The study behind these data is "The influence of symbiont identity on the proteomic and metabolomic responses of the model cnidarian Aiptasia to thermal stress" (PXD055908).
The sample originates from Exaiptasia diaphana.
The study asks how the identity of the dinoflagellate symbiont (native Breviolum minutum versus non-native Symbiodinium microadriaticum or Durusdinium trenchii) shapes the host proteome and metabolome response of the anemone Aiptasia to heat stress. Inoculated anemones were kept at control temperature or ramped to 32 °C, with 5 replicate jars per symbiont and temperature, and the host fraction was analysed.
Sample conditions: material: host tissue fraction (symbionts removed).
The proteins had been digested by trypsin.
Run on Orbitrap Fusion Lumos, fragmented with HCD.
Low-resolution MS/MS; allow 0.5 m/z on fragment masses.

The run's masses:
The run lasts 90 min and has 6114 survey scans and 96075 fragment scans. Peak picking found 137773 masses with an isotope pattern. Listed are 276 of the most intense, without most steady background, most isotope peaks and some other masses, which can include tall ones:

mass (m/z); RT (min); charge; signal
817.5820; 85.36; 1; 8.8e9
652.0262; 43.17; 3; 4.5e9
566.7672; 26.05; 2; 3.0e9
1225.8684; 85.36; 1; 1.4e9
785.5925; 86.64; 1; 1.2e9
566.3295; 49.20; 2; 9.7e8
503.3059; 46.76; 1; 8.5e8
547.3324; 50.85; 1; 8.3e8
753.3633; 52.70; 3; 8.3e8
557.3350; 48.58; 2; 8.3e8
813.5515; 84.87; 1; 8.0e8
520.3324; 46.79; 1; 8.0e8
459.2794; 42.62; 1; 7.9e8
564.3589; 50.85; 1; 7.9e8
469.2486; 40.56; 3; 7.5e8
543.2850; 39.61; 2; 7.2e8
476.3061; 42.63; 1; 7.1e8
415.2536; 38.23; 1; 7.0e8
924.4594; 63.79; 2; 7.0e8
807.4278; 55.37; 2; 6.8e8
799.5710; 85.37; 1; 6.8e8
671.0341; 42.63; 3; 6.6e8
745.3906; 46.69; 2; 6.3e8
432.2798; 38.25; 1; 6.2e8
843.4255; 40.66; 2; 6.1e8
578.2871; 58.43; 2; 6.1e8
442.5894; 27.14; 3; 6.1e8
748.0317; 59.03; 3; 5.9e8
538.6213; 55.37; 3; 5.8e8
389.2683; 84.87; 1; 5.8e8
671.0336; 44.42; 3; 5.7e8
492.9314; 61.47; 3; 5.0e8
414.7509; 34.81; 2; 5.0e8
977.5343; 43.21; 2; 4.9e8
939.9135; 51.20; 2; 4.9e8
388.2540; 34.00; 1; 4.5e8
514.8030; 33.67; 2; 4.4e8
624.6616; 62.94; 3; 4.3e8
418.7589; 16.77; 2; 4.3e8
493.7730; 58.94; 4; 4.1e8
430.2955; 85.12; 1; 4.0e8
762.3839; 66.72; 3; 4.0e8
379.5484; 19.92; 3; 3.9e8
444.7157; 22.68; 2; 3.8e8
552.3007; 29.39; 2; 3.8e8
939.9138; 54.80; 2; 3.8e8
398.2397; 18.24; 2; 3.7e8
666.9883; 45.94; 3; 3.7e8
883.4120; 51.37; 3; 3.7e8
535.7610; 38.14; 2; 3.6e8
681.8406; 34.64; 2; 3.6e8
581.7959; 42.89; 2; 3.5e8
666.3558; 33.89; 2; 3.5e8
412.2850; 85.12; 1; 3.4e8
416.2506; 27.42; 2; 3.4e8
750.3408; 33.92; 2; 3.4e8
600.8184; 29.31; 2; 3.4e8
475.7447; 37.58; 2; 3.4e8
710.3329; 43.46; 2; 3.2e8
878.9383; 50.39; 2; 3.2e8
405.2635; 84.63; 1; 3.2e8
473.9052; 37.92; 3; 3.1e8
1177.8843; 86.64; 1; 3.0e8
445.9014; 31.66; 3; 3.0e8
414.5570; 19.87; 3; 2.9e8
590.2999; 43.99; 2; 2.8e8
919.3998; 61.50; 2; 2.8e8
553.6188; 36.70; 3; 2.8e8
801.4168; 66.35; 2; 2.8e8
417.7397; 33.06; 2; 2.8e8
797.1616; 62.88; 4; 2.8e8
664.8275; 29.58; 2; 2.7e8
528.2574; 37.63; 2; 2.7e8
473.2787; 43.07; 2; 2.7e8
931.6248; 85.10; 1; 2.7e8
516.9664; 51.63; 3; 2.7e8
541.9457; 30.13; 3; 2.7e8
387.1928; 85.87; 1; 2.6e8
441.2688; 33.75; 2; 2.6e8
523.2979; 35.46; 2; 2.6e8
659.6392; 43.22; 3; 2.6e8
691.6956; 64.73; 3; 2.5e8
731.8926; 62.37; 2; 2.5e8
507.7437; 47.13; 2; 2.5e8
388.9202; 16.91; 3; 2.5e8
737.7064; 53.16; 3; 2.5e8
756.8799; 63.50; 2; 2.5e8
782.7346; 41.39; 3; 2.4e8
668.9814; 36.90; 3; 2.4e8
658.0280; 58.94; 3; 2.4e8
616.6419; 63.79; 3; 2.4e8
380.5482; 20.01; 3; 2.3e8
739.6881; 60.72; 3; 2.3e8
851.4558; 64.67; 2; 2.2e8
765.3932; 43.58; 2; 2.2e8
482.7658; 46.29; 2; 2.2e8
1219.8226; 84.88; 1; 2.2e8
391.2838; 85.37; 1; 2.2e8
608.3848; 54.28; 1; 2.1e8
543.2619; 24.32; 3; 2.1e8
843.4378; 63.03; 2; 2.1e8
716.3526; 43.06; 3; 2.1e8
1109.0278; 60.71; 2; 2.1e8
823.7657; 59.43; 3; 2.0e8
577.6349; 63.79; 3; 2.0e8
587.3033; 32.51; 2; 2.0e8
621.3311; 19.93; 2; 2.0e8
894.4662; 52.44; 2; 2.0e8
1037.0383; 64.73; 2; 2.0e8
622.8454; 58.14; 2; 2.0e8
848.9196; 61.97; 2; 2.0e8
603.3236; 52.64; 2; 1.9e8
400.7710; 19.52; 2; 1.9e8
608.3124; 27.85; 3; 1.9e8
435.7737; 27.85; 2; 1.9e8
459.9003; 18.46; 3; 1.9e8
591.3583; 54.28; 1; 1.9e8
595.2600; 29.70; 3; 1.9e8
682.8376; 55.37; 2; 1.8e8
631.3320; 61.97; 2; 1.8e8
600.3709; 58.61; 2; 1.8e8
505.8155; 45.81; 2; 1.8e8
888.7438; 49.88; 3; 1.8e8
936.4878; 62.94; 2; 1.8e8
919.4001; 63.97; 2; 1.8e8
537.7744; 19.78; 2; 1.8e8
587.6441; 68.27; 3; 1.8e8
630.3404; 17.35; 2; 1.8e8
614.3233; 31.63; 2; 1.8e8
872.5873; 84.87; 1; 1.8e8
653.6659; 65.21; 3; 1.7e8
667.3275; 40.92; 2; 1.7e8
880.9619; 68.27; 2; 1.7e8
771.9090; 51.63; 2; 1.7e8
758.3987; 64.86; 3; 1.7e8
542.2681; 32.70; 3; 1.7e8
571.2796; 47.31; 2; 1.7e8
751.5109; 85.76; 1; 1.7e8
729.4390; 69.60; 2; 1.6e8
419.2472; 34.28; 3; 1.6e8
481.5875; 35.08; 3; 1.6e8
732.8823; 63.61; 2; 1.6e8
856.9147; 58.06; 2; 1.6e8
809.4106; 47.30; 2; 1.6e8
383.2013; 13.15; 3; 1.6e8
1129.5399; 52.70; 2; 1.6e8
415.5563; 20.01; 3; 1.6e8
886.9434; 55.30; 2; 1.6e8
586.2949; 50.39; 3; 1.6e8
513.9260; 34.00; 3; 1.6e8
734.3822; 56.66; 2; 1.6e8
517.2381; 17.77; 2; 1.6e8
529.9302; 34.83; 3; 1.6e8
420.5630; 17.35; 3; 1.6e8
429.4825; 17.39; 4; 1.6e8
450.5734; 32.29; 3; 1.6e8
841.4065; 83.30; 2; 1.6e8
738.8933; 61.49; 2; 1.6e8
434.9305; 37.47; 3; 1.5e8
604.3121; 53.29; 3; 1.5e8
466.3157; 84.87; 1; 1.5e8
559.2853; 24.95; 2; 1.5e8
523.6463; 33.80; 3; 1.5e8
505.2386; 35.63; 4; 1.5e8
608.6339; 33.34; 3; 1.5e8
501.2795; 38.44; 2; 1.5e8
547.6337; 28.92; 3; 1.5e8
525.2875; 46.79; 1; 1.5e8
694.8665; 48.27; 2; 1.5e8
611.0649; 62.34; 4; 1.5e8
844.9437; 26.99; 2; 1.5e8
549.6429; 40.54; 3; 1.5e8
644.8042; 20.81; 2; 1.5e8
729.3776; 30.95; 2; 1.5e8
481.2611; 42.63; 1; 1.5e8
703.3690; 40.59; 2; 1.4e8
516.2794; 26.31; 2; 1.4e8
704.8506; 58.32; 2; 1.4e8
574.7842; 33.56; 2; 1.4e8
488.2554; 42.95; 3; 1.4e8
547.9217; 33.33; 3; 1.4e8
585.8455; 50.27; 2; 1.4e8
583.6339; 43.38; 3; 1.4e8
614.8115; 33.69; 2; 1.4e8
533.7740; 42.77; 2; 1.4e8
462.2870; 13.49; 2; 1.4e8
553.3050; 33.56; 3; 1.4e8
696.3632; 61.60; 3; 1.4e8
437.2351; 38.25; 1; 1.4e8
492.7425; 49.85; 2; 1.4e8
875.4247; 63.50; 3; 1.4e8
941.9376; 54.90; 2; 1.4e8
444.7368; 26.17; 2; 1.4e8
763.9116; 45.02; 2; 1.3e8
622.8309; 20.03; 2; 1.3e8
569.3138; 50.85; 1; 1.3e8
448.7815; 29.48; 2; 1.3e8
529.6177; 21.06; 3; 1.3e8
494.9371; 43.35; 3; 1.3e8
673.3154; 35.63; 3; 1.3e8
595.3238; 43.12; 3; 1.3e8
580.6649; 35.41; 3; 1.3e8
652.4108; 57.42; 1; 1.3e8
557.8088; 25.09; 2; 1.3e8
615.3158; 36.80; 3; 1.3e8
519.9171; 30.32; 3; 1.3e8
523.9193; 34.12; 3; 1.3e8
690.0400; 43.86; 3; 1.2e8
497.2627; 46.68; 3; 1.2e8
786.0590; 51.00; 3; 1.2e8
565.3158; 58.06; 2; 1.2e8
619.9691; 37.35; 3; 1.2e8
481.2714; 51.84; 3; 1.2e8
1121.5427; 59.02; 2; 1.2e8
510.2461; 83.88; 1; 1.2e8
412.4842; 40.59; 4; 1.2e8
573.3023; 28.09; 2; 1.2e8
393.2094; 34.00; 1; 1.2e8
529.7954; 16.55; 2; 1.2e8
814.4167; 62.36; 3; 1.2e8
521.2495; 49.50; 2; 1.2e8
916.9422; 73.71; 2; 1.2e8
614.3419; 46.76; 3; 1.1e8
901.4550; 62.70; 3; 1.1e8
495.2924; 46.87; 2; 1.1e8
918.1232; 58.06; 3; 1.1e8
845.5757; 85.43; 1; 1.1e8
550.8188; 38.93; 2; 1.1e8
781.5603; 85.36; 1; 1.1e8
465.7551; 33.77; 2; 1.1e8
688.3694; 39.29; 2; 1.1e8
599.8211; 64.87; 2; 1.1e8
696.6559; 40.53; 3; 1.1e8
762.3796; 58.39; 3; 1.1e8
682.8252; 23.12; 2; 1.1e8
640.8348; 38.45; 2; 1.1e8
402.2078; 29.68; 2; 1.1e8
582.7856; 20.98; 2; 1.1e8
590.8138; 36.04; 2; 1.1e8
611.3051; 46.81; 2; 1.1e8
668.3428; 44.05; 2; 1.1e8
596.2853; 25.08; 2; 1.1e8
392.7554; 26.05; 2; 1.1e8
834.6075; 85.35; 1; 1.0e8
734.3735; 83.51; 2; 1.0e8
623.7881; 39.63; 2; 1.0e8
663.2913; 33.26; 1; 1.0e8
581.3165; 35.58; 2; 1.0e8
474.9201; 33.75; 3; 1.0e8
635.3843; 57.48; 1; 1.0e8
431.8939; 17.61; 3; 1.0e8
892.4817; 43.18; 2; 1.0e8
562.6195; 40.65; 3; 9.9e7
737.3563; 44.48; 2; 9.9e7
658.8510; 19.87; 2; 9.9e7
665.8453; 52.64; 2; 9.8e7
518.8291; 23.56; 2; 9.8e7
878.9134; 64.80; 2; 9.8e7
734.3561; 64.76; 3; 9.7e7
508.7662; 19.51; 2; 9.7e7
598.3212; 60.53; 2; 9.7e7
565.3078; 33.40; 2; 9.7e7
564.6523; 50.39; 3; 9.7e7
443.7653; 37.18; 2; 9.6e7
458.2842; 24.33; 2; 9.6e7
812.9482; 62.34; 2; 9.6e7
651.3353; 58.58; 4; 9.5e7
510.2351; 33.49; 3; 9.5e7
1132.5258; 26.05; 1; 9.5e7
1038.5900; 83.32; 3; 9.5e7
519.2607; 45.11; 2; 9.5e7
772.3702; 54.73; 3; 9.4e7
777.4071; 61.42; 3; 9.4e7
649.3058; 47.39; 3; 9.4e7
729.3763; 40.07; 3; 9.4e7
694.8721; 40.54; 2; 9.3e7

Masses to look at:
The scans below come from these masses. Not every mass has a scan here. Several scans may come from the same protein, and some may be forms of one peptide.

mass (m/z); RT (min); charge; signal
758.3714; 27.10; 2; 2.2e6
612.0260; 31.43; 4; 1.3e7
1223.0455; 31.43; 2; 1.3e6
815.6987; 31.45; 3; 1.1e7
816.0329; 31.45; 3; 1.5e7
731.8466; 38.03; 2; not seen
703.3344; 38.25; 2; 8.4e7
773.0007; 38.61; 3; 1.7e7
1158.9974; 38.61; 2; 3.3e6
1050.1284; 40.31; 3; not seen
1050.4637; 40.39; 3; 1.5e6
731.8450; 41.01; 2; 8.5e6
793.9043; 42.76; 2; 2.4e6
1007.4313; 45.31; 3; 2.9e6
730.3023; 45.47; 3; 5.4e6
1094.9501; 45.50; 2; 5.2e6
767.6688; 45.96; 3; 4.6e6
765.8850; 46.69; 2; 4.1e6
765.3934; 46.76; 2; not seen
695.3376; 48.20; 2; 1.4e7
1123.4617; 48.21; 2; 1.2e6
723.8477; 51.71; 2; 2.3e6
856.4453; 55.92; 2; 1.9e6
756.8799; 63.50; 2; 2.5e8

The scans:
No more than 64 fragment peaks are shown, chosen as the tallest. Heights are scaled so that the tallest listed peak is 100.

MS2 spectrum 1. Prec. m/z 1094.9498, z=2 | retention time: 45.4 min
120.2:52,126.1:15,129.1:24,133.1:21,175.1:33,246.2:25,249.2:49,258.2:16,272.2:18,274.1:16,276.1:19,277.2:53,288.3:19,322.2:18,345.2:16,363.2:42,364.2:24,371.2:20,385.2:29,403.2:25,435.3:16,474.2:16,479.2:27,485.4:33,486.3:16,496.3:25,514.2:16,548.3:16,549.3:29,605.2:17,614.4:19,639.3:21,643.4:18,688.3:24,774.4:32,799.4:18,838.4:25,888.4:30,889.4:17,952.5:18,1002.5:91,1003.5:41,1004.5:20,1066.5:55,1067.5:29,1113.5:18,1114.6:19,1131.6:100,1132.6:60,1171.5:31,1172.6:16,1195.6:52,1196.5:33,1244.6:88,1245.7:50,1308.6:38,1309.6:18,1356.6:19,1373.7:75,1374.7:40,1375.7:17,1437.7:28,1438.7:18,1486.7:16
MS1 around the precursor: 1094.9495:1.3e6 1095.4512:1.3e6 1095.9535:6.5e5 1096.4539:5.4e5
Top hit: FESDC[+57.0215]IELENNC[+57.0215]ENLM[+15.9949]R (confident, 99%)
Explained peaks:
175.1,y1
322.2,y2
435.3,y3
549.3,y4
838.4,y6
952.5,y7
1066.5,y8
1195.6,y9
1308.6,y10
1437.7,y11
277.2,b2
364.2,b3
479.2,b4
639.3,b5
249.2,a2
1067.5,y8 M+1
1196.5,y9 M+1
1309.6,y10 M+1
1438.7,y11 M+1

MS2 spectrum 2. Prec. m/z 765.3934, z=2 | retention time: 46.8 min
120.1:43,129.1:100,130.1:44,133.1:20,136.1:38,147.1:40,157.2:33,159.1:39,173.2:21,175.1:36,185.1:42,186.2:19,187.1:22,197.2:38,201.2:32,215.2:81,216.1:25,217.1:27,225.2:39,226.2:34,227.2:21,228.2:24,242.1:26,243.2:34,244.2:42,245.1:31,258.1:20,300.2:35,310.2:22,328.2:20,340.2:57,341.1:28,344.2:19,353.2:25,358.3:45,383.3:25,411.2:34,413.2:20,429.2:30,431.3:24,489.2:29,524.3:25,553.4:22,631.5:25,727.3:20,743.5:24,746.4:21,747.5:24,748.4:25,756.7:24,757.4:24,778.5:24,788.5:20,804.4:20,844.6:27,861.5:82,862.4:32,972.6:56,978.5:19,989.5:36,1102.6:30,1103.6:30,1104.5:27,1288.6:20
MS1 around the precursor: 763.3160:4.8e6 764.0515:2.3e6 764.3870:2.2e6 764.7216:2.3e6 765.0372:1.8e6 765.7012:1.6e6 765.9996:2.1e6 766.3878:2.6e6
Top hit: QLDALQGSLDNEVK (confident, 99%)
Explained peaks:
147.1,y1
489.2,y4
804.4,y7
861.5,y8
431.3,y8++
989.5,y9
1102.6,y10
1288.6,y12
242.1,b2
129.1,y1-H2O
228.2,y2-H2O
225.2,b2-NH3
340.2,b3-NH3
411.2,b4-NH3
524.3,b5-NH3
756.7,precursor-H2O++
862.4,y8 M+1

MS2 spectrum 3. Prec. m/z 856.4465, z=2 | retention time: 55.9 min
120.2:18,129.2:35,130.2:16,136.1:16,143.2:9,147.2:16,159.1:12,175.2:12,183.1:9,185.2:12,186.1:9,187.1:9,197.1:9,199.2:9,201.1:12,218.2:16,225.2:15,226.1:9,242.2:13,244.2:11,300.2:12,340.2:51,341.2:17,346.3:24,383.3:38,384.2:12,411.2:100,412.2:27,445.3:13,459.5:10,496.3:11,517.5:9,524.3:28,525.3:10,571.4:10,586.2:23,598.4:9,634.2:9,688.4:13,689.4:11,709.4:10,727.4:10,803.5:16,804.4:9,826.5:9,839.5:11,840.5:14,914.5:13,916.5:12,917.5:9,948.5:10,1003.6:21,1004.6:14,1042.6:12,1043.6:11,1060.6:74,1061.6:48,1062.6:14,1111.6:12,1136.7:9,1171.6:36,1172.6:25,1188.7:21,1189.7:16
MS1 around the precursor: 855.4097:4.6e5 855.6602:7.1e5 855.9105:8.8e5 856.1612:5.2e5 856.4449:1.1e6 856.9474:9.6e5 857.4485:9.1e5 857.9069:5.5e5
Top hit: [-17.0265]-QLDALQGSLDNEVKAK (confident, 99%)
Explained peaks:
147.2,y1
218.2,y2
346.3,y3
445.3,y4
688.4,y6
803.5,y7
916.5,y8
1003.6,y9
1060.6,y10
1188.7,y11
225.2,b2
340.2,b3
411.2,b4
524.3,b5
709.4,b7
129.2,y1-H2O
201.1,y2-NH3
1042.6,y10-H2O
1171.6,y11-NH3
197.1,a2
383.3,a4
496.3,a5
412.2,b4 M+1
525.3,b5 M+1
804.4,y7 M+1
917.5,y8 M+1
1004.6,y9 M+1
1061.6,y10 M+1
1172.6,y11-NH3 M+1
1189.7,y11 M+1

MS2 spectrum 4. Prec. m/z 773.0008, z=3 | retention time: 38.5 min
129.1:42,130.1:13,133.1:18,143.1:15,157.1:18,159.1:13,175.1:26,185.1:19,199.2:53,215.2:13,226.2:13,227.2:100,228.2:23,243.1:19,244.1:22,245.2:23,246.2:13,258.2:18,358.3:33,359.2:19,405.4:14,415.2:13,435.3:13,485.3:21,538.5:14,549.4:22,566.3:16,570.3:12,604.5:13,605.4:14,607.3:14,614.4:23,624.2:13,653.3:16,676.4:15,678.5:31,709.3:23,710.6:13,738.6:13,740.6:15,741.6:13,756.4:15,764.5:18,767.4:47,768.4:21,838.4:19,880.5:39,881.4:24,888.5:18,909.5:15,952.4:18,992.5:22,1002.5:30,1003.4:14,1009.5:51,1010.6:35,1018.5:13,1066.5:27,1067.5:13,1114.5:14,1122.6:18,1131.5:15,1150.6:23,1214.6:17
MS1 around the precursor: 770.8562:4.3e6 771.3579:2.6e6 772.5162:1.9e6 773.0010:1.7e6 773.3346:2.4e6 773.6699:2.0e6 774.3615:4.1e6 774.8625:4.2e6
Relative to scan 1, this peptide measures about 128.10 Da heavier. The peaks in common include that scan's y1, y3, y4, y6, y7 and y8. Shifted by that mass: scan 1's b2 to 405.4 (b3 here), b4 to 607.3 (b5 here).
Top hit: KFESDC[+57.0215]IELENNC[+57.0215]ENLM[+15.9949]R (confident, 99%)
Explained peaks:
175.1,y1
435.3,y3
549.4,y4
678.5,y5
838.4,y6
952.4,y7
1066.5,y8
405.4,b3
607.3,b5
880.5,b7
1009.5,b8
1122.6,b9
740.6,b12++
710.6,y11-H2O++
258.2,b2-H2O
992.5,b8-NH3
881.4,b7 M+1
1010.6,b8 M+1
1067.5,y8 M+1

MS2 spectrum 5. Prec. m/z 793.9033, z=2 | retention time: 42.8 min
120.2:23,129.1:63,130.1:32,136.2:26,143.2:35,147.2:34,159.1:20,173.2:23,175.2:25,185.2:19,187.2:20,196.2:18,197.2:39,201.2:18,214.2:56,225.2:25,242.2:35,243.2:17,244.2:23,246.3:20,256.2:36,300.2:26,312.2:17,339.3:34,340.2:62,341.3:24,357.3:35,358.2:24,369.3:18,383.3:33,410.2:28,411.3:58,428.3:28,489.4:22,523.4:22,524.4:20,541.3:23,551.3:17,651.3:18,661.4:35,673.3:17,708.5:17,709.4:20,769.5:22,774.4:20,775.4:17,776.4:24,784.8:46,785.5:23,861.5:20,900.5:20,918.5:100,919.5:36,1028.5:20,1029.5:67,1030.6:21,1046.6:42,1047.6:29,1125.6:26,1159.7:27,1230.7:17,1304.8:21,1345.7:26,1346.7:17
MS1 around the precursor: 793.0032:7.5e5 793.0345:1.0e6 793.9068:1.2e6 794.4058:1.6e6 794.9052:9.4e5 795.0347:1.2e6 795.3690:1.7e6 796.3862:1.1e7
Compared with scan 2, the neutral mass is about 57.02 Da heavier. Shared peaks include scan 2's b2, y1 and y4. Shifted by that mass: that scan's y7 to 861.5, y8 to 918.5, y9 to 1046.6, y10 to 1159.7, y12 to 1345.7.
Top hit: QLDALQGSLD[+57.0215]NEVK (likely, 70%)
Explained peaks:
147.2,y1
246.3,y2
489.4,y4
661.4,y5
774.4,y6
861.5,y7
918.5,y8
1046.6,y9
1159.7,y10
1230.7,y11
1345.7,y12
673.3,y12++
242.2,b2
357.3,b3
428.3,b4
541.3,b5
129.1,y1-H2O
900.5,y8-H2O
1028.5,y9-H2O
1029.5,y9-NH3
225.2,b2-NH3
339.3,b3-H2O
340.2,b3-NH3
410.2,b4-H2O
411.3,b4-NH3
523.4,b5-H2O
651.3,b6-H2O
708.5,b7-H2O
709.4,b7-NH3
214.2,a2
784.8,precursor-H2O++
919.5,y8 M+1
1030.6,y9-NH3 M+1
1047.6,y9 M+1
1346.7,y12 M+1

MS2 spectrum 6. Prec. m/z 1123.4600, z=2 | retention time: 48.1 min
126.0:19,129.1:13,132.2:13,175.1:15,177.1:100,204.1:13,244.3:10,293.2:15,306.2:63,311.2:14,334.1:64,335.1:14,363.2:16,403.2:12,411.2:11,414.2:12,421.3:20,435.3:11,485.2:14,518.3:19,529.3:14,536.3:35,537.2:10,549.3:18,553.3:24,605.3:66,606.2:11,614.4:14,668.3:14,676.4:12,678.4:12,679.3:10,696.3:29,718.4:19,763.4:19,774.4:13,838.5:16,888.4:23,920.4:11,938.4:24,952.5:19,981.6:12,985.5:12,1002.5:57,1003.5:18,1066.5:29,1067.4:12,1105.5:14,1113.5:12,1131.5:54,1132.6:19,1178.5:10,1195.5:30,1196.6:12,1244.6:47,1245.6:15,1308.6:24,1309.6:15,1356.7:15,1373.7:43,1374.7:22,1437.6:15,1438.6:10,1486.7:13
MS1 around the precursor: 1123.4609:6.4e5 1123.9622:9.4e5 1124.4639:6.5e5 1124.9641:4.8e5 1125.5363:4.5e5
Compared with scan 1, the neutral mass is about 57.02 Da heavier. Shared peaks include that scan's y3, y4, y6, y7, y8, y9, y10 and y11. Moved by the same mass: scan 1's b2 to 334.1, b3 to 421.3, b4 to 536.3, b5 to 696.3.
Top hit: [+57.0215]-FESDC[+57.0215]IELENNC[+57.0215]ENLM[+15.9949]R (likely, 65%); else FE[+57.0215]SDC[+57.0215]IELENNC[+57.0215]ENLM[+15.9949]R (unlikely, 5%)
Localization is not certain.
Explained peaks (first sequence):
175.1,y1
435.3,y3
549.3,y4
678.4,y5
838.5,y6
952.5,y7
1066.5,y8
1195.5,y9
1308.6,y10
1437.6,y11
334.1,b2
421.3,b3
536.3,b4
696.3,b5
938.4,b7
1178.5,y9-NH3
403.2,b3-H2O
920.4,b7-H2O
177.1,a1
306.2,a2
668.3,a5
537.2,b4 M+1
1067.4,y8 M+1
1196.6,y9 M+1
1309.6,y10 M+1
1438.6,y11 M+1

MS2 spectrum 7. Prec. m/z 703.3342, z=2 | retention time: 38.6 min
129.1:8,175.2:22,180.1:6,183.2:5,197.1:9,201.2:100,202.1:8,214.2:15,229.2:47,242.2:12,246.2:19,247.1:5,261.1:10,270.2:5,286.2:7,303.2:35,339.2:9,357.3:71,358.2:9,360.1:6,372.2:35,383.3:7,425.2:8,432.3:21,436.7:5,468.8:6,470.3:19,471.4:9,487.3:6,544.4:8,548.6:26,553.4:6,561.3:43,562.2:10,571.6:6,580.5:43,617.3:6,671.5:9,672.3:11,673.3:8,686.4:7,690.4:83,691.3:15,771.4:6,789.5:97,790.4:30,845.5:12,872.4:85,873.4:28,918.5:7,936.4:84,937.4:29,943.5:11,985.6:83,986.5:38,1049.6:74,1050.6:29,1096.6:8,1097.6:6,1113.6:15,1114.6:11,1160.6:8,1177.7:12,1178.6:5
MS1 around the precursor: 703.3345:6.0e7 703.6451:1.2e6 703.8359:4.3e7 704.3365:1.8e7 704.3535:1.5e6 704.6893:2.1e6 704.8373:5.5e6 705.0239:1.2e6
Top hit: DLQLM[+15.9949]VEEEQR (confident, 99%)
Explained peaks:
175.2,y1
303.2,y2
432.3,y3
561.3,y4
690.4,y5
789.5,y6
936.4,y7
468.8,y7++
1049.6,y8
1177.7,y9
229.2,b2
357.3,b3
470.3,b4
617.3,b5
845.5,b7
286.2,y2-NH3
544.4,y4-NH3
672.3,y5-H2O
771.4,y6-H2O
918.5,y7-H2O
1160.6,y9-NH3
339.2,b3-H2O
201.2,a2
358.2,b3 M+1
562.2,y4 M+1
691.3,y5 M+1
790.4,y6 M+1
937.4,y7 M+1
1050.6,y8 M+1
1178.6,y9 M+1

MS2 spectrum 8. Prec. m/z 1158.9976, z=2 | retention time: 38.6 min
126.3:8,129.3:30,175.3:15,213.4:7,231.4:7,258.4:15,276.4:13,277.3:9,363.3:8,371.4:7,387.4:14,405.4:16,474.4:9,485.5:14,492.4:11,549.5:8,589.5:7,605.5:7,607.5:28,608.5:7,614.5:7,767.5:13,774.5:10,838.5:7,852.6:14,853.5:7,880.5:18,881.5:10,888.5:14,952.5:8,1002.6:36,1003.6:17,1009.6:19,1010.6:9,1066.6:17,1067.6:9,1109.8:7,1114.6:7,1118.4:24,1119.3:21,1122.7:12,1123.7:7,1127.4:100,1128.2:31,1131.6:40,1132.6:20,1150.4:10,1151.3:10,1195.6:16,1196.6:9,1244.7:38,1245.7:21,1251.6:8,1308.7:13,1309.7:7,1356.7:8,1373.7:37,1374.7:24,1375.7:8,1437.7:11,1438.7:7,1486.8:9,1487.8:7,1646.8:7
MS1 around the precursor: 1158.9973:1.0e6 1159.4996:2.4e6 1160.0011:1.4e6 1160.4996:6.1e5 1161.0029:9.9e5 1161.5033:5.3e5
The same neutral mass as scan 4, in a different charge state and at about the same time. The peaks in common include scan 4's b7, b8, b9, y1, y4, y6, y7 and y8.
Top hit: KFESDC[+57.0215]IELENNC[+57.0215]ENLM[+15.9949]R (confident, 99%)
Explained peaks:
175.3,y1
549.5,y4
838.5,y6
952.5,y7
1066.6,y8
1195.6,y9
1308.7,y10
1437.7,y11
276.4,b2
405.4,b3
492.4,b4
607.5,b5
767.5,b6
880.5,b7
1009.6,b8
1122.7,b9
1251.6,b10
258.4,b2-H2O
387.4,b3-H2O
474.4,b4-H2O
589.5,b5-H2O
852.6,a7
1150.4,precursor-H2O++
608.5,b5 M+1
881.5,b7 M+1
1010.6,b8 M+1
1067.6,y8 M+1
1123.7,b9 M+1
1196.6,y9 M+1
1309.7,y10 M+1
1438.7,y11 M+1

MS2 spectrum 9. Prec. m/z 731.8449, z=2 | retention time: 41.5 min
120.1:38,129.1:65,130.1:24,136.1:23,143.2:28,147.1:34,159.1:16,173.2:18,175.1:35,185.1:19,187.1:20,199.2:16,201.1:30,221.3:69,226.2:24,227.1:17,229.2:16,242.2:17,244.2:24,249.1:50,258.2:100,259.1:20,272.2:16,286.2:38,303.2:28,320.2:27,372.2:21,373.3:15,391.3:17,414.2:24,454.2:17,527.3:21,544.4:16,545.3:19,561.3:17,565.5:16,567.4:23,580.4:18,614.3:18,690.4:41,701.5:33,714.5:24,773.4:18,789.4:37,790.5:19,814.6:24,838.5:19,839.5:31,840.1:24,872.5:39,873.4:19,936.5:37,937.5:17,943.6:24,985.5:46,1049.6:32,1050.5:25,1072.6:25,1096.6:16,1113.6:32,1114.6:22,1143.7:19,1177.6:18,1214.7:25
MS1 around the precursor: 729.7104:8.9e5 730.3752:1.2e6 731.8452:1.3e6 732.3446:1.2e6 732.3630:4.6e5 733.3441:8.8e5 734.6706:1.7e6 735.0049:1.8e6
Relative to scan 7, the neutral mass is about 57.02 Da heavier. Shared peaks include that scan's y1, y2, y4, y5, y6, y7, y8 and y9. Shifted by that mass: scan 7's b2 to 286.2, b3 to 414.2, b4 to 527.3.
Top hit: [+57.0215]-DLQLM[+15.9949]VEEEQR (likely, 80%); else D[+57.0215]LQLM[+15.9949]VEEEQR (unlikely, 10%)
Localization is not certain.
Explained peaks (first sequence):
175.1,y1
303.2,y2
561.3,y4
690.4,y5
789.4,y6
936.5,y7
1049.6,y8
1177.6,y9
173.2,b1
286.2,b2
414.2,b3
527.3,b4
773.4,b6
258.2,a2
790.5,y6 M+1
937.5,y7 M+1
1050.5,y8 M+1

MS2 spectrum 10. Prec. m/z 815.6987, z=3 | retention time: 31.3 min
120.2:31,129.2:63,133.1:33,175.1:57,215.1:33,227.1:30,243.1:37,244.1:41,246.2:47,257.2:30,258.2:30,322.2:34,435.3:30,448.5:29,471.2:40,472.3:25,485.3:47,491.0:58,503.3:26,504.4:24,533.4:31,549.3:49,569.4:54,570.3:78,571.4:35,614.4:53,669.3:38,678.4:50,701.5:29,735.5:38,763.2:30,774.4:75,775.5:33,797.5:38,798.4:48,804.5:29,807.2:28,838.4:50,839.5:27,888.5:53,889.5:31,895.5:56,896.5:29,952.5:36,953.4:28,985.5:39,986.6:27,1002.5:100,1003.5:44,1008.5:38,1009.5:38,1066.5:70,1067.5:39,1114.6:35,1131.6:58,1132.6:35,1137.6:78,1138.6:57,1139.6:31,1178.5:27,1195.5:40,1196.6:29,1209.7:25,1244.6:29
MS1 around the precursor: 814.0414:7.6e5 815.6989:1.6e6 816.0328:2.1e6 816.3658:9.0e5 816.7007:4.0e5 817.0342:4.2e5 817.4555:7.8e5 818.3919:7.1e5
Relative to scan 8, this peptide measures about 128.09 Da heavier. Shared peaks include scan 8's y1, y4, y6, y7, y8 and y9. Moved by the same mass: that scan's b3 to 533.4 (b4 here), b5 to 735.5 (b6 here), b6 to 895.5 (b7 here), b7 to 1008.5 (b8 here), b8 to 1137.6 (b9 here).
Top hit: KKFESDC[+57.0215]IELENNC[+57.0215]ENLM[+15.9949]R (confident, 99%)
Explained peaks:
175.1,y1
322.2,y2
435.3,y3
549.3,y4
678.4,y5
838.4,y6
952.5,y7
1066.5,y8
1195.5,y9
257.2,b2
129.2,b2++
533.4,b4
735.5,b6
895.5,b7
448.5,b7++
1008.5,b8
1137.6,b9
569.4,b9++
804.5,b13++
1178.5,y9-NH3
120.2,imm F
839.5,y6 M+1
896.5,b7 M+1
953.4,y7 M+1
1067.5,y8 M+1
1138.6,b9 M+1
1196.6,y9 M+1

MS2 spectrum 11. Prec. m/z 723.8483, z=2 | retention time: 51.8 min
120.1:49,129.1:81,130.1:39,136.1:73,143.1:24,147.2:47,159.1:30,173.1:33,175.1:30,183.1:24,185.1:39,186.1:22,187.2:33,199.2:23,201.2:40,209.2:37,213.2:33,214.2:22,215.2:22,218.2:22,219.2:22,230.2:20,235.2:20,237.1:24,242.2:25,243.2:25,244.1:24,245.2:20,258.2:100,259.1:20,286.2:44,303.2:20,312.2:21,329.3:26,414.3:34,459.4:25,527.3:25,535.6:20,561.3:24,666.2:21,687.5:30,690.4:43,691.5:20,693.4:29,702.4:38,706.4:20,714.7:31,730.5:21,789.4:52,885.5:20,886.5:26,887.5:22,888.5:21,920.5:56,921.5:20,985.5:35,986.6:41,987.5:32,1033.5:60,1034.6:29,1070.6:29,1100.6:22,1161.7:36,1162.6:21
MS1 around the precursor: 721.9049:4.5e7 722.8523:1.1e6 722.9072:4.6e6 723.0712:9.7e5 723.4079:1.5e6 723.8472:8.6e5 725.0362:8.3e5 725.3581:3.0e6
Relative to scan 7, this peptide measures about 41.03 Da heavier. Recurring here: scan 7's y1, y2, y4, y5 and y6. Shifted by that mass: that scan's b7 to 886.5.
Top hit: [+57.0215]-DLQLMVEEEQR (likely, 70%)
Explained peaks:
175.1,y1
303.2,y2
561.3,y4
690.4,y5
789.4,y6
920.5,y7
1033.5,y8
1161.7,y9
173.1,b1
286.2,b2
414.3,b3
527.3,b4
886.5,b7
258.2,a2
714.7,precursor-H2O++
691.5,y5 M+1
921.5,y7 M+1
1034.6,y8 M+1
1162.6,y9 M+1

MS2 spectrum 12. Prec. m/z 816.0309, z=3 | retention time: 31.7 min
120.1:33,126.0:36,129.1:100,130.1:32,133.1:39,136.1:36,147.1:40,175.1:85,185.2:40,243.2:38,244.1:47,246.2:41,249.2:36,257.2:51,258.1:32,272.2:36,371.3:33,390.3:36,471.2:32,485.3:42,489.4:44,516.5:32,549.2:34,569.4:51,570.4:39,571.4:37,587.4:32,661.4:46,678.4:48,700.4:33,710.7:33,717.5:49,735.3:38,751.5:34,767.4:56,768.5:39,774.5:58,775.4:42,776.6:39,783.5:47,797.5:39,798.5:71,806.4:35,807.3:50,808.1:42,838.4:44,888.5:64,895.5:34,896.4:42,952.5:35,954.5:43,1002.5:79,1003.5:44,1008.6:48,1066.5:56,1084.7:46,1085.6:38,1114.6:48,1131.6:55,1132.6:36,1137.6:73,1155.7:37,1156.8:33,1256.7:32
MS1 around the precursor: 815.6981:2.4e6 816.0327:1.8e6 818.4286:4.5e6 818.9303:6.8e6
Top hit: KKFESDC[+57.0215]IELENNC[+57.0215]ENLM[+15.9949]R as its M+1 isotope (confident, 98%)
Explained peaks:
175.1,y1
549.2,y4
678.4,y5
838.4,y6
952.5,y7
1066.5,y8
129.1,b2++
735.3,b6
895.5,b7
1008.6,b8
1137.6,b9
569.4,b9++
120.1,imm F

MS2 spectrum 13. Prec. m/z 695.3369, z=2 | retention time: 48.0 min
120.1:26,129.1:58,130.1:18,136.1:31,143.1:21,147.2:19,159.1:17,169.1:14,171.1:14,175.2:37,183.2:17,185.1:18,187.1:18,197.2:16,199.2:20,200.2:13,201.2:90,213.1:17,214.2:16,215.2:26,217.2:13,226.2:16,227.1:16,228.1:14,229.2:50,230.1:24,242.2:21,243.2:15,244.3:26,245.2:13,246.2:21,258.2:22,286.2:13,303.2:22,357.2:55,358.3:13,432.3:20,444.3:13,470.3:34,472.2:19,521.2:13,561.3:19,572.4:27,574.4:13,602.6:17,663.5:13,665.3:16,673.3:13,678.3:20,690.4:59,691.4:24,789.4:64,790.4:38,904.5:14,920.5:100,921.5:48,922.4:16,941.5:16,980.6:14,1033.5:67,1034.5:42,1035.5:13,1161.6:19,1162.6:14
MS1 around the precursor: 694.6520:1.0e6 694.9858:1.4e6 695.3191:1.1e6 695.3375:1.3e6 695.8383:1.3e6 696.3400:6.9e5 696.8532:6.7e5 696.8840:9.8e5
Relative to scan 7, this peptide measures about 15.99 Da lighter. Recurring here: scan 7's b3, b4, y1, y2, y3, y4, y5 and y6. Moved by the same mass: scan 7's y7 to 920.5, y8 to 1033.5, y9 to 1161.6.
Top hit: DLQLMVEEEQR (confident, 99%)
Explained peaks:
175.2,y1
303.2,y2
432.3,y3
561.3,y4
690.4,y5
789.4,y6
920.5,y7
1033.5,y8
1161.6,y9
229.2,b2
357.2,b3
470.3,b4
286.2,y2-NH3
673.3,y5-NH3
941.5,b8-NH3
201.2,a2
358.3,b3 M+1
691.4,y5 M+1
790.4,y6 M+1
921.5,y7 M+1
1034.5,y8 M+1
1162.6,y9 M+1

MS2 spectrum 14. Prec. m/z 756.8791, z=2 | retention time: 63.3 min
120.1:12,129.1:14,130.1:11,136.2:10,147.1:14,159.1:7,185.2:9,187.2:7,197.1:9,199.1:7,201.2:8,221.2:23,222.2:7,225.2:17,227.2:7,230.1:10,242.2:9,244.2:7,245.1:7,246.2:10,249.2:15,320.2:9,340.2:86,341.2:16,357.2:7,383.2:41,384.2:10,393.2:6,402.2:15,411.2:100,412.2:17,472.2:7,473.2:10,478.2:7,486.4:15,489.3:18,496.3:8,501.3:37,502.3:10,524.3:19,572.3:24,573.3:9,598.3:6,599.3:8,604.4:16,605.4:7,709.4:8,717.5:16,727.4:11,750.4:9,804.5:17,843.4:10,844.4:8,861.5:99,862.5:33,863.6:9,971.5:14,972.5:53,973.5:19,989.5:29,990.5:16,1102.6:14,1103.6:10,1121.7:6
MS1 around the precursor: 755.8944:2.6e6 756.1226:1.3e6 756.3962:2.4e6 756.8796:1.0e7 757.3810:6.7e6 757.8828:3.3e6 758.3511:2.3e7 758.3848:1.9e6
Relative to scan 2, this peptide measures about 17.03 Da lighter. Recurring here: scan 2's y1, y4, y7, y8, y9 and y10. Shifted by that mass: scan 2's b2 to 225.2.
Top hit: [-17.0265]-QLDALQGSLDNEVK (confident, 99%)
Explained peaks:
147.1,y1
246.2,y2
489.3,y4
604.4,y5
717.5,y6
804.5,y7
861.5,y8
989.5,y9
1102.6,y10
225.2,b2
340.2,b3
411.2,b4
524.3,b5
709.4,b7
129.1,y1-H2O
357.2,y3-H2O
472.2,y4-NH3
971.5,y9-H2O
972.5,y9-NH3
393.2,b4-H2O
1121.7,b11-NH3
197.1,a2
383.2,a4
496.3,a5
412.2,b4 M+1
605.4,y5 M+1
862.5,y8 M+1
973.5,y9-NH3 M+1
990.5,y9 M+1
1103.6,y10 M+1

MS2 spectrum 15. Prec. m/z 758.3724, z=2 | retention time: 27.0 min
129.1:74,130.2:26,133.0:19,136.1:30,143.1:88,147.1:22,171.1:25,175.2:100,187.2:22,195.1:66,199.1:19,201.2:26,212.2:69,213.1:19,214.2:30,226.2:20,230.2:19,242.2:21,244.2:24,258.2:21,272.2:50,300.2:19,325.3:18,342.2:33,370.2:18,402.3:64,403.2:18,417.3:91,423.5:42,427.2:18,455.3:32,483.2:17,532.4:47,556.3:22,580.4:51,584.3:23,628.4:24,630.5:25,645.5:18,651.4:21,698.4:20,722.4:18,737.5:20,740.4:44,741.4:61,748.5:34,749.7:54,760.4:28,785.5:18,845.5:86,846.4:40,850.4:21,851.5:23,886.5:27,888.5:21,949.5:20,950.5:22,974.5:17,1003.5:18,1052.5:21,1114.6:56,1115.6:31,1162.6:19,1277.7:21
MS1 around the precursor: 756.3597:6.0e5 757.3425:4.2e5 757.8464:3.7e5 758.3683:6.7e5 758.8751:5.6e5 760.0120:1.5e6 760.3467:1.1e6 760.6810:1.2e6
Top hit: [+57.0215]-LADRDEEIDNLR (likely, 75%)
Explained peaks:
175.2,y1
402.3,y3
630.5,y5
888.5,y7
1003.5,y8
580.4,y9++
171.1,b1
242.2,b2
628.4,b5
886.5,b7
1114.6,b9
143.1,a1
214.2,a2
749.7,precursor-H2O++
403.2,y3 M+1
1115.6,b9 M+1

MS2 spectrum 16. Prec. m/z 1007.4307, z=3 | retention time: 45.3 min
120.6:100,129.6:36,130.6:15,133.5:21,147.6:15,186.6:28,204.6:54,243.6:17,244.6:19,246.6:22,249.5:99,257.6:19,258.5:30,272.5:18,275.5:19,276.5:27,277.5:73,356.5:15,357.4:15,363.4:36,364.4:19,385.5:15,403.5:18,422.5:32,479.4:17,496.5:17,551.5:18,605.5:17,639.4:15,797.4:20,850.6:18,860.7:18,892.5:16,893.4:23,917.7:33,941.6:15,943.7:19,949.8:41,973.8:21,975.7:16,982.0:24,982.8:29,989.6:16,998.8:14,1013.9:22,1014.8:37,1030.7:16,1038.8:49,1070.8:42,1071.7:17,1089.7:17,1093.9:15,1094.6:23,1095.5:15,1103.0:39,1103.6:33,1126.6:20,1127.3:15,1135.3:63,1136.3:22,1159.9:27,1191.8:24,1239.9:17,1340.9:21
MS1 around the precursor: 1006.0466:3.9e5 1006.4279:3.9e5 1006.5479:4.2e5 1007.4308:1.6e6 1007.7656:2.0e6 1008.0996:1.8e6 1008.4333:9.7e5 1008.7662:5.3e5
Top hit: FESDC[+57.0215]IELENNC[+57.0215]ENLM[+15.9949]RGNQEFQK (confident, 99%)
Explained peaks:
422.5,y3
850.6,y7
892.5,y14++
949.8,y15++
1013.9,y16++
1070.8,y17++
1135.3,y18++
1191.8,y19++
551.5,y4 or y13-H2O+++

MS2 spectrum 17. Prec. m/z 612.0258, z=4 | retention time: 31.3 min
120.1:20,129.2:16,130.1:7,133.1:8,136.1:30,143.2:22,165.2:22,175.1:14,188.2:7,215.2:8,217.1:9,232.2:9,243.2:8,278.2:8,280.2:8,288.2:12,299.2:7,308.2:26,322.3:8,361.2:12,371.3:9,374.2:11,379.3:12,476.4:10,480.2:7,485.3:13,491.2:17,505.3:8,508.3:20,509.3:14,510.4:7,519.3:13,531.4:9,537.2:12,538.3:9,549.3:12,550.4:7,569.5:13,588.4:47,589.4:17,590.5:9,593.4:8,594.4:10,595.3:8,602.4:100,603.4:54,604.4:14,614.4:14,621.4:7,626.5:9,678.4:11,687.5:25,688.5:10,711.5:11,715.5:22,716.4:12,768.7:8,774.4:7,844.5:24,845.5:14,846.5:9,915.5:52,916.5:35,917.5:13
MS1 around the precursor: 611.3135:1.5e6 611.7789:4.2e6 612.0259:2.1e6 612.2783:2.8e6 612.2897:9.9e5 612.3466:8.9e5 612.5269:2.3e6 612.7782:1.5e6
The same neutral mass as scan 10, at another charge and at about the same time. Recurring here: that scan's b2++, b9++, y1, y2, y4 and y5.
Top hit: KKFESDC[+57.0215]IELENNC[+57.0215]ENLM[+15.9949]R (probable, 90%)
Explained peaks:
175.1,y1
322.3,y2
549.3,y4
678.4,y5
129.2,b2++
569.5,b9++
602.4,b5-H2O
120.1,imm F

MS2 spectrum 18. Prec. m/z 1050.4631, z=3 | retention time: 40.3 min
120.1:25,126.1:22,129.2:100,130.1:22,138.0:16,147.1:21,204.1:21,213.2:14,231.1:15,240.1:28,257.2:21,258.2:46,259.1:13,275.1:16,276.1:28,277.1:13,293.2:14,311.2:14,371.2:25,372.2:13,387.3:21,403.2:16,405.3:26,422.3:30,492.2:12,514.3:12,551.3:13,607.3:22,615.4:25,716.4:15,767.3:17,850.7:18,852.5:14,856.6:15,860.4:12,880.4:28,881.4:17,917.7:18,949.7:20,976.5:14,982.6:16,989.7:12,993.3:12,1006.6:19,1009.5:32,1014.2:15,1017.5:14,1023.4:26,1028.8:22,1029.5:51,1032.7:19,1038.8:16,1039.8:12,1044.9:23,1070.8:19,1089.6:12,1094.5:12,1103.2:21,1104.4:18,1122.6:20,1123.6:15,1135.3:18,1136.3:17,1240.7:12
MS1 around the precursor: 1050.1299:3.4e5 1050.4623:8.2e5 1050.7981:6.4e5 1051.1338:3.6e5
Top hit: KFESDC[+57.0215]IELENNC[+57.0215]ENLM[+15.9949]RGNQEFQK as its M+1 isotope (confident, 98%)
Explained peaks:
147.1,y1
275.1,y2
422.3,y3
551.3,y4
1006.6,y8
949.7,y15++
1014.2,y16++
1070.8,y17++
1135.3,y18++
405.3,b3
492.2,b4
607.3,b5
880.4,b7
1009.5,b8
1122.6,b9
129.2,y1-H2O
257.2,y2-H2O
387.3,b3-H2O
852.5,a7
1094.5,a9
258.2,y2-NH3 or b2-H2O
276.1,b2 or y4++
767.3,b6 or b18+++
120.1,imm F
881.4,b7 M+1
1123.6,b9 M+1

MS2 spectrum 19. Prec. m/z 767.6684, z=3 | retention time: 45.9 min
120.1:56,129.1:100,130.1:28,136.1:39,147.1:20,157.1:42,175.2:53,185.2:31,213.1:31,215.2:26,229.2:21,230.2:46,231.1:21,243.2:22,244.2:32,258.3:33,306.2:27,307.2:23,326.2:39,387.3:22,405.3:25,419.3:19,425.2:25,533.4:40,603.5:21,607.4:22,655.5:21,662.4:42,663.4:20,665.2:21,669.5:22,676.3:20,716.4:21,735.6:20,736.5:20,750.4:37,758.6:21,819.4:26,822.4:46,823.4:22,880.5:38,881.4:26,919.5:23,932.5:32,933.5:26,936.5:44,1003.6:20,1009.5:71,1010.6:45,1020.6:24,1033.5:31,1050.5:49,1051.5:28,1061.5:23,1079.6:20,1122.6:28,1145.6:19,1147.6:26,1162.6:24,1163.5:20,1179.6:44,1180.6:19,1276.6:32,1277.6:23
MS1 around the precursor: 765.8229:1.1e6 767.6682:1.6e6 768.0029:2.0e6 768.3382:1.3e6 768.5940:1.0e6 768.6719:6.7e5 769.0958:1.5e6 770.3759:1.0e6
Against scan 4, the neutral mass is about 16.00 Da lighter. The peaks in common include scan 4's b3, b5, b7, b8, b9 and y1. Moved by the same mass: that scan's y3 to 419.3, y4 to 533.4, y5 to 662.4, y6 to 822.4, y7 to 936.5.
Top hit: KFESDC[+57.0215]IELENNC[+57.0215]ENLMR (confident, 99%)
Explained peaks:
175.2,y1
306.2,y2
419.3,y3
533.4,y4
662.4,y5
822.4,y6
936.5,y7
1050.5,y8
1179.6,y9
405.3,b3
607.4,b5
880.5,b7
1009.5,b8
1122.6,b9
157.1,y1-H2O
919.5,y7-NH3
1033.5,y8-NH3
1162.6,y9-NH3
258.3,b2-H2O
387.3,b3-H2O
120.1,imm F
663.4,y5 M+1
823.4,y6 M+1
881.4,b7 M+1
1010.6,b8 M+1
1051.5,y8 M+1
1163.5,y9-NH3 M+1
1180.6,y9 M+1

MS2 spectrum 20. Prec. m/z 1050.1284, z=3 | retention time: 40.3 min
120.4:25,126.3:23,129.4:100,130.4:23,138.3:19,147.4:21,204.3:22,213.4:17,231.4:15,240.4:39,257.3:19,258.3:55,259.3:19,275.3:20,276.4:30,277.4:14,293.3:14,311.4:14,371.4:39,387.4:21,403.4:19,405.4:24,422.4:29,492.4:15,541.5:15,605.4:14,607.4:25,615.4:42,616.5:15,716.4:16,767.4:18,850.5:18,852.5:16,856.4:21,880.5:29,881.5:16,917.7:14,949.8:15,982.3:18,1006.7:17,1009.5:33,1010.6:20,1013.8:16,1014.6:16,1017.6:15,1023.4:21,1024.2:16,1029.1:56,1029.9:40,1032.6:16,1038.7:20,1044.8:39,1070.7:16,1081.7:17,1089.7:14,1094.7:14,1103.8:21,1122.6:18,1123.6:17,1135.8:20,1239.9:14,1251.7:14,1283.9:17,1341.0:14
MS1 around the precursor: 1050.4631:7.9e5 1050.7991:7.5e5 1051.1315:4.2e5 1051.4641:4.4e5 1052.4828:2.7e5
Against scan 16, the neutral mass is about 128.09 Da heavier. The peaks in common include that scan's y3, y7, y15++ and y17++.
Top hit: KFESDC[+57.0215]IELENNC[+57.0215]ENLM[+15.9949]RGNQEFQK (confident, 99%)
Explained peaks:
147.4,y1
275.3,y2
138.3,y2++
422.4,y3
850.5,y7
1006.7,y8
949.8,y15++
1070.7,y17++
276.4,b2
405.4,b3
492.4,b4
607.4,b5
767.4,b6
880.5,b7
1009.5,b8
1122.6,b9
1251.7,b10
257.3,y2-H2O
387.4,b3-H2O
852.5,a7
1094.7,a9
258.3,b2-H2O or y2-NH3
881.5,b7 M+1
1010.6,b8 M+1

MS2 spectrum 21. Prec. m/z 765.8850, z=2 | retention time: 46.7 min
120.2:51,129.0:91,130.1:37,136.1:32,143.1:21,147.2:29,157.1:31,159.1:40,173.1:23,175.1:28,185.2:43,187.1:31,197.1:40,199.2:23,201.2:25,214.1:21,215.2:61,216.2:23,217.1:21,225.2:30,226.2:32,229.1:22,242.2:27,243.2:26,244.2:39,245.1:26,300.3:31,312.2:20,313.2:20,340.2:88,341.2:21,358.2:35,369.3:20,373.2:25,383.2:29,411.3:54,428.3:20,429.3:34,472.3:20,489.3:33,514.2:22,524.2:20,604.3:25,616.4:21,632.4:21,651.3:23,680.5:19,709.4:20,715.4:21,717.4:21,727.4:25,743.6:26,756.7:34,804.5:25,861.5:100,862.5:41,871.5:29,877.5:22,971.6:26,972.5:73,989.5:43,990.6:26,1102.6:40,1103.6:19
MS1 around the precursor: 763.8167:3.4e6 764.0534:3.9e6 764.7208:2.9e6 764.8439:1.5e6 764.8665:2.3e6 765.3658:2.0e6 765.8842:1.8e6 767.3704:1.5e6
Compared with scan 2, the neutral mass is about 0.98 Da heavier. Recurring here: scan 2's y1, y4, y7, y8, y9 and y10.
Top hit: Q[+0.9840]LDALQGSLDNEVK (confident, 98%)
Explained peaks:
147.2,y1
489.3,y4
604.3,y5
717.4,y6
804.5,y7
861.5,y8
989.5,y9
1102.6,y10
243.2,b2
358.2,b3
429.3,b4
727.4,b7
129.0,y1-H2O
229.1,y2-NH3
472.3,y4-NH3
971.6,y9-H2O
225.2,b2-H2O
226.2,b2-NH3
340.2,b3-H2O
411.3,b4-H2O
524.2,b5-H2O
709.4,b7-H2O
215.2,a2
514.2,a5
756.7,precursor-H2O++
862.5,y8 M+1
990.6,y9 M+1
1103.6,y10 M+1

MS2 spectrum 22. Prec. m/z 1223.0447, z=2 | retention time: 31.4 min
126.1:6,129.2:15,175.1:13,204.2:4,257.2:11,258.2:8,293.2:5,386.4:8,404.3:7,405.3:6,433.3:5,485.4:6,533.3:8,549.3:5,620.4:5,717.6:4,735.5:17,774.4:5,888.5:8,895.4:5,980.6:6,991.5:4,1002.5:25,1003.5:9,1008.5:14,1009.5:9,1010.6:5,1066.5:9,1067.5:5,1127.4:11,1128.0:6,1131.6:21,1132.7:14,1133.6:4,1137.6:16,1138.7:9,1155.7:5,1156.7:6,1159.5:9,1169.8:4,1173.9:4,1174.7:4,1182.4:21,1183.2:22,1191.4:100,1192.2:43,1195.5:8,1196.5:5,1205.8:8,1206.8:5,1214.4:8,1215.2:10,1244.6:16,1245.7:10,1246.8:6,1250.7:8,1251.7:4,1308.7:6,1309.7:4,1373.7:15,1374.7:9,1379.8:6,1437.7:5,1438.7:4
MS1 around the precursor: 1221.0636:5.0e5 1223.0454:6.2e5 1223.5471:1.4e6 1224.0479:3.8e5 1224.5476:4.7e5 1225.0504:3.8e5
The same neutral mass as scan 10, in a different charge state and at about the same time. The peaks in common include that scan's b6, b7, b8, b9, y1, y4, y8 and y9.
Top hit: KKFESDC[+57.0215]IELENNC[+57.0215]ENLM[+15.9949]R (confident, 99%)
Explained peaks:
175.1,y1
549.3,y4
1066.5,y8
1195.5,y9
1308.7,y10
1437.7,y11
1159.5,y18++
257.2,b2
404.3,b3
533.3,b4
620.4,b5
735.5,b6
895.4,b7
1008.5,b8
1137.6,b9
1250.7,b10
1379.8,b11
386.4,b3-H2O
991.5,b8-NH3
980.6,a8
1009.5,b8 M+1
1067.5,y8 M+1
1138.7,b9 M+1
1196.5,y9 M+1
1251.7,b10 M+1
1309.7,y10 M+1
1438.7,y11 M+1

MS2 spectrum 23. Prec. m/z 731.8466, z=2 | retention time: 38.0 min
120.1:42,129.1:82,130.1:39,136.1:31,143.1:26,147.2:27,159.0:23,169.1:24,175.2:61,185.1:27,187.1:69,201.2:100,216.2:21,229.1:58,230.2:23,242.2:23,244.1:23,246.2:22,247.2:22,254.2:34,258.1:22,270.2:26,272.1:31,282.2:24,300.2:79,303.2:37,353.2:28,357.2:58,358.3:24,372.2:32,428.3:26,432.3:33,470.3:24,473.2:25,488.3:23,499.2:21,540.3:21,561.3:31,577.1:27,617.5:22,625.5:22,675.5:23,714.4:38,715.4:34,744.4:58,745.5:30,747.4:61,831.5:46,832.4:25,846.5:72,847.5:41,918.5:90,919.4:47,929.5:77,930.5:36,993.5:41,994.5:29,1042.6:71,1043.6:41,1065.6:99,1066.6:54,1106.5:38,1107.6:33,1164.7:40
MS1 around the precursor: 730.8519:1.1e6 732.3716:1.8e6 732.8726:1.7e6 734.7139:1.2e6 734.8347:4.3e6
Relative to scan 7, the neutral mass is about 57.02 Da heavier. Shared peaks include that scan's b2, b3, b4, b5, y1, y2, y3 and y4. Moved by the same mass: scan 7's y5 to 747.4, y6 to 846.5, y7 to 993.5, y8 to 1106.5.
Top hit: DLQLM[+15.9949]VE[+57.0215]EEQR (likely, 70%)
Explained peaks:
175.2,y1
303.2,y2
432.3,y3
561.3,y4
747.4,y5
846.5,y6
993.5,y7
1106.5,y8
229.1,b2
357.2,b3
470.3,b4
617.5,b5
488.3,y7-H2O++
201.2,a2
847.5,y6 M+1
994.5,y7 M+1
1107.6,y8 M+1

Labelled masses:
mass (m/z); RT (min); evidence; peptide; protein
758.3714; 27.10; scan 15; [+57.0215]-LADRDEEIDNLR (uncertain); Myosin heavy chain (A0A913XA98), if the peptide is right
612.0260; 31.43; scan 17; KKFESDC[+57.0215]IELENNC[+57.0215]ENLM[+15.9949]R; Myosin heavy chain (A0A913XA98)
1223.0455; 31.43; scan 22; KKFESDC[+57.0215]IELENNC[+57.0215]ENLM[+15.9949]R; Myosin heavy chain (A0A913XA98)
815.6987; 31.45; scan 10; KKFESDC[+57.0215]IELENNC[+57.0215]ENLM[+15.9949]R; Myosin heavy chain (A0A913XA98)
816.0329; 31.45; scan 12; KKFESDC[+57.0215]IELENNC[+57.0215]ENLM[+15.9949]R as its M+1 isotope; Myosin heavy chain (A0A913XA98)
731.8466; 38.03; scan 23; DLQLM[+15.9949]VE[+57.0215]EEQR (uncertain); Myosin heavy chain (A0A913XA98), if the peptide is right
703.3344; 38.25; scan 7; DLQLM[+15.9949]VEEEQR; Myosin heavy chain (A0A913XA98)
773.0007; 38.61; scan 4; KFESDC[+57.0215]IELENNC[+57.0215]ENLM[+15.9949]R; Myosin heavy chain (A0A913XA98)
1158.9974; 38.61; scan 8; KFESDC[+57.0215]IELENNC[+57.0215]ENLM[+15.9949]R; Myosin heavy chain (A0A913XA98)
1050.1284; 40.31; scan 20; KFESDC[+57.0215]IELENNC[+57.0215]ENLM[+15.9949]RGNQEFQK; Myosin heavy chain (A0A913XA98)
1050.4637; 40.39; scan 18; KFESDC[+57.0215]IELENNC[+57.0215]ENLM[+15.9949]RGNQEFQK as its M+1 isotope; Myosin heavy chain (A0A913XA98)
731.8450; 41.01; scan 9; [+57.0215]-DLQLM[+15.9949]VEEEQR (site uncertain); Myosin heavy chain (A0A913XA98)
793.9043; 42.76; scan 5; QLDALQGSLD[+57.0215]NEVK (uncertain); Myosin heavy chain (A0A913XA98), if the peptide is right
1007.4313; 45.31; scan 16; FESDC[+57.0215]IELENNC[+57.0215]ENLM[+15.9949]RGNQEFQK; Myosin heavy chain (A0A913XA98)
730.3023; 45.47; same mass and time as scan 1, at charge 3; FESDC[+57.0215]IELENNC[+57.0215]ENLM[+15.9949]R; Myosin heavy chain (A0A913XA98)
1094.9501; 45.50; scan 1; FESDC[+57.0215]IELENNC[+57.0215]ENLM[+15.9949]R; Myosin heavy chain (A0A913XA98)
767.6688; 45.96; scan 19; KFESDC[+57.0215]IELENNC[+57.0215]ENLMR; Myosin heavy chain (A0A913XA98)
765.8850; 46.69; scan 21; Q[+0.9840]LDALQGSLDNEVK; Myosin heavy chain (A0A913XA98)
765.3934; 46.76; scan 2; QLDALQGSLDNEVK; Myosin heavy chain (A0A913XA98)
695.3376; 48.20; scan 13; DLQLMVEEEQR; Myosin heavy chain (A0A913XA98)
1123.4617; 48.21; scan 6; [+57.0215]-FESDC[+57.0215]IELENNC[+57.0215]ENLM[+15.9949]R (uncertain); Myosin heavy chain (A0A913XA98), if the peptide is right
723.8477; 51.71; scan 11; [+57.0215]-DLQLMVEEEQR (uncertain); Myosin heavy chain (A0A913XA98), if the peptide is right
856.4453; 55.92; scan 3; [-17.0265]-QLDALQGSLDNEVKAK; Myosin heavy chain (A0A913XA98)
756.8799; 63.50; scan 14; [-17.0265]-QLDALQGSLDNEVK; Myosin heavy chain (A0A913XA98)

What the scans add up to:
- Scans 1, 2, 3, 4, 7, 8, 9, 10, 12, 13, 14, 16, 17, 18, 19, 20, 21 and 22: 8 peptides of Myosin heavy chain (A0A913XA98). These scans cover residues 1579-1594, 1602-1627 and 1638-1648 of its 1944 residues. Scans 5, 6, 11, 15 and 23 may belong here too.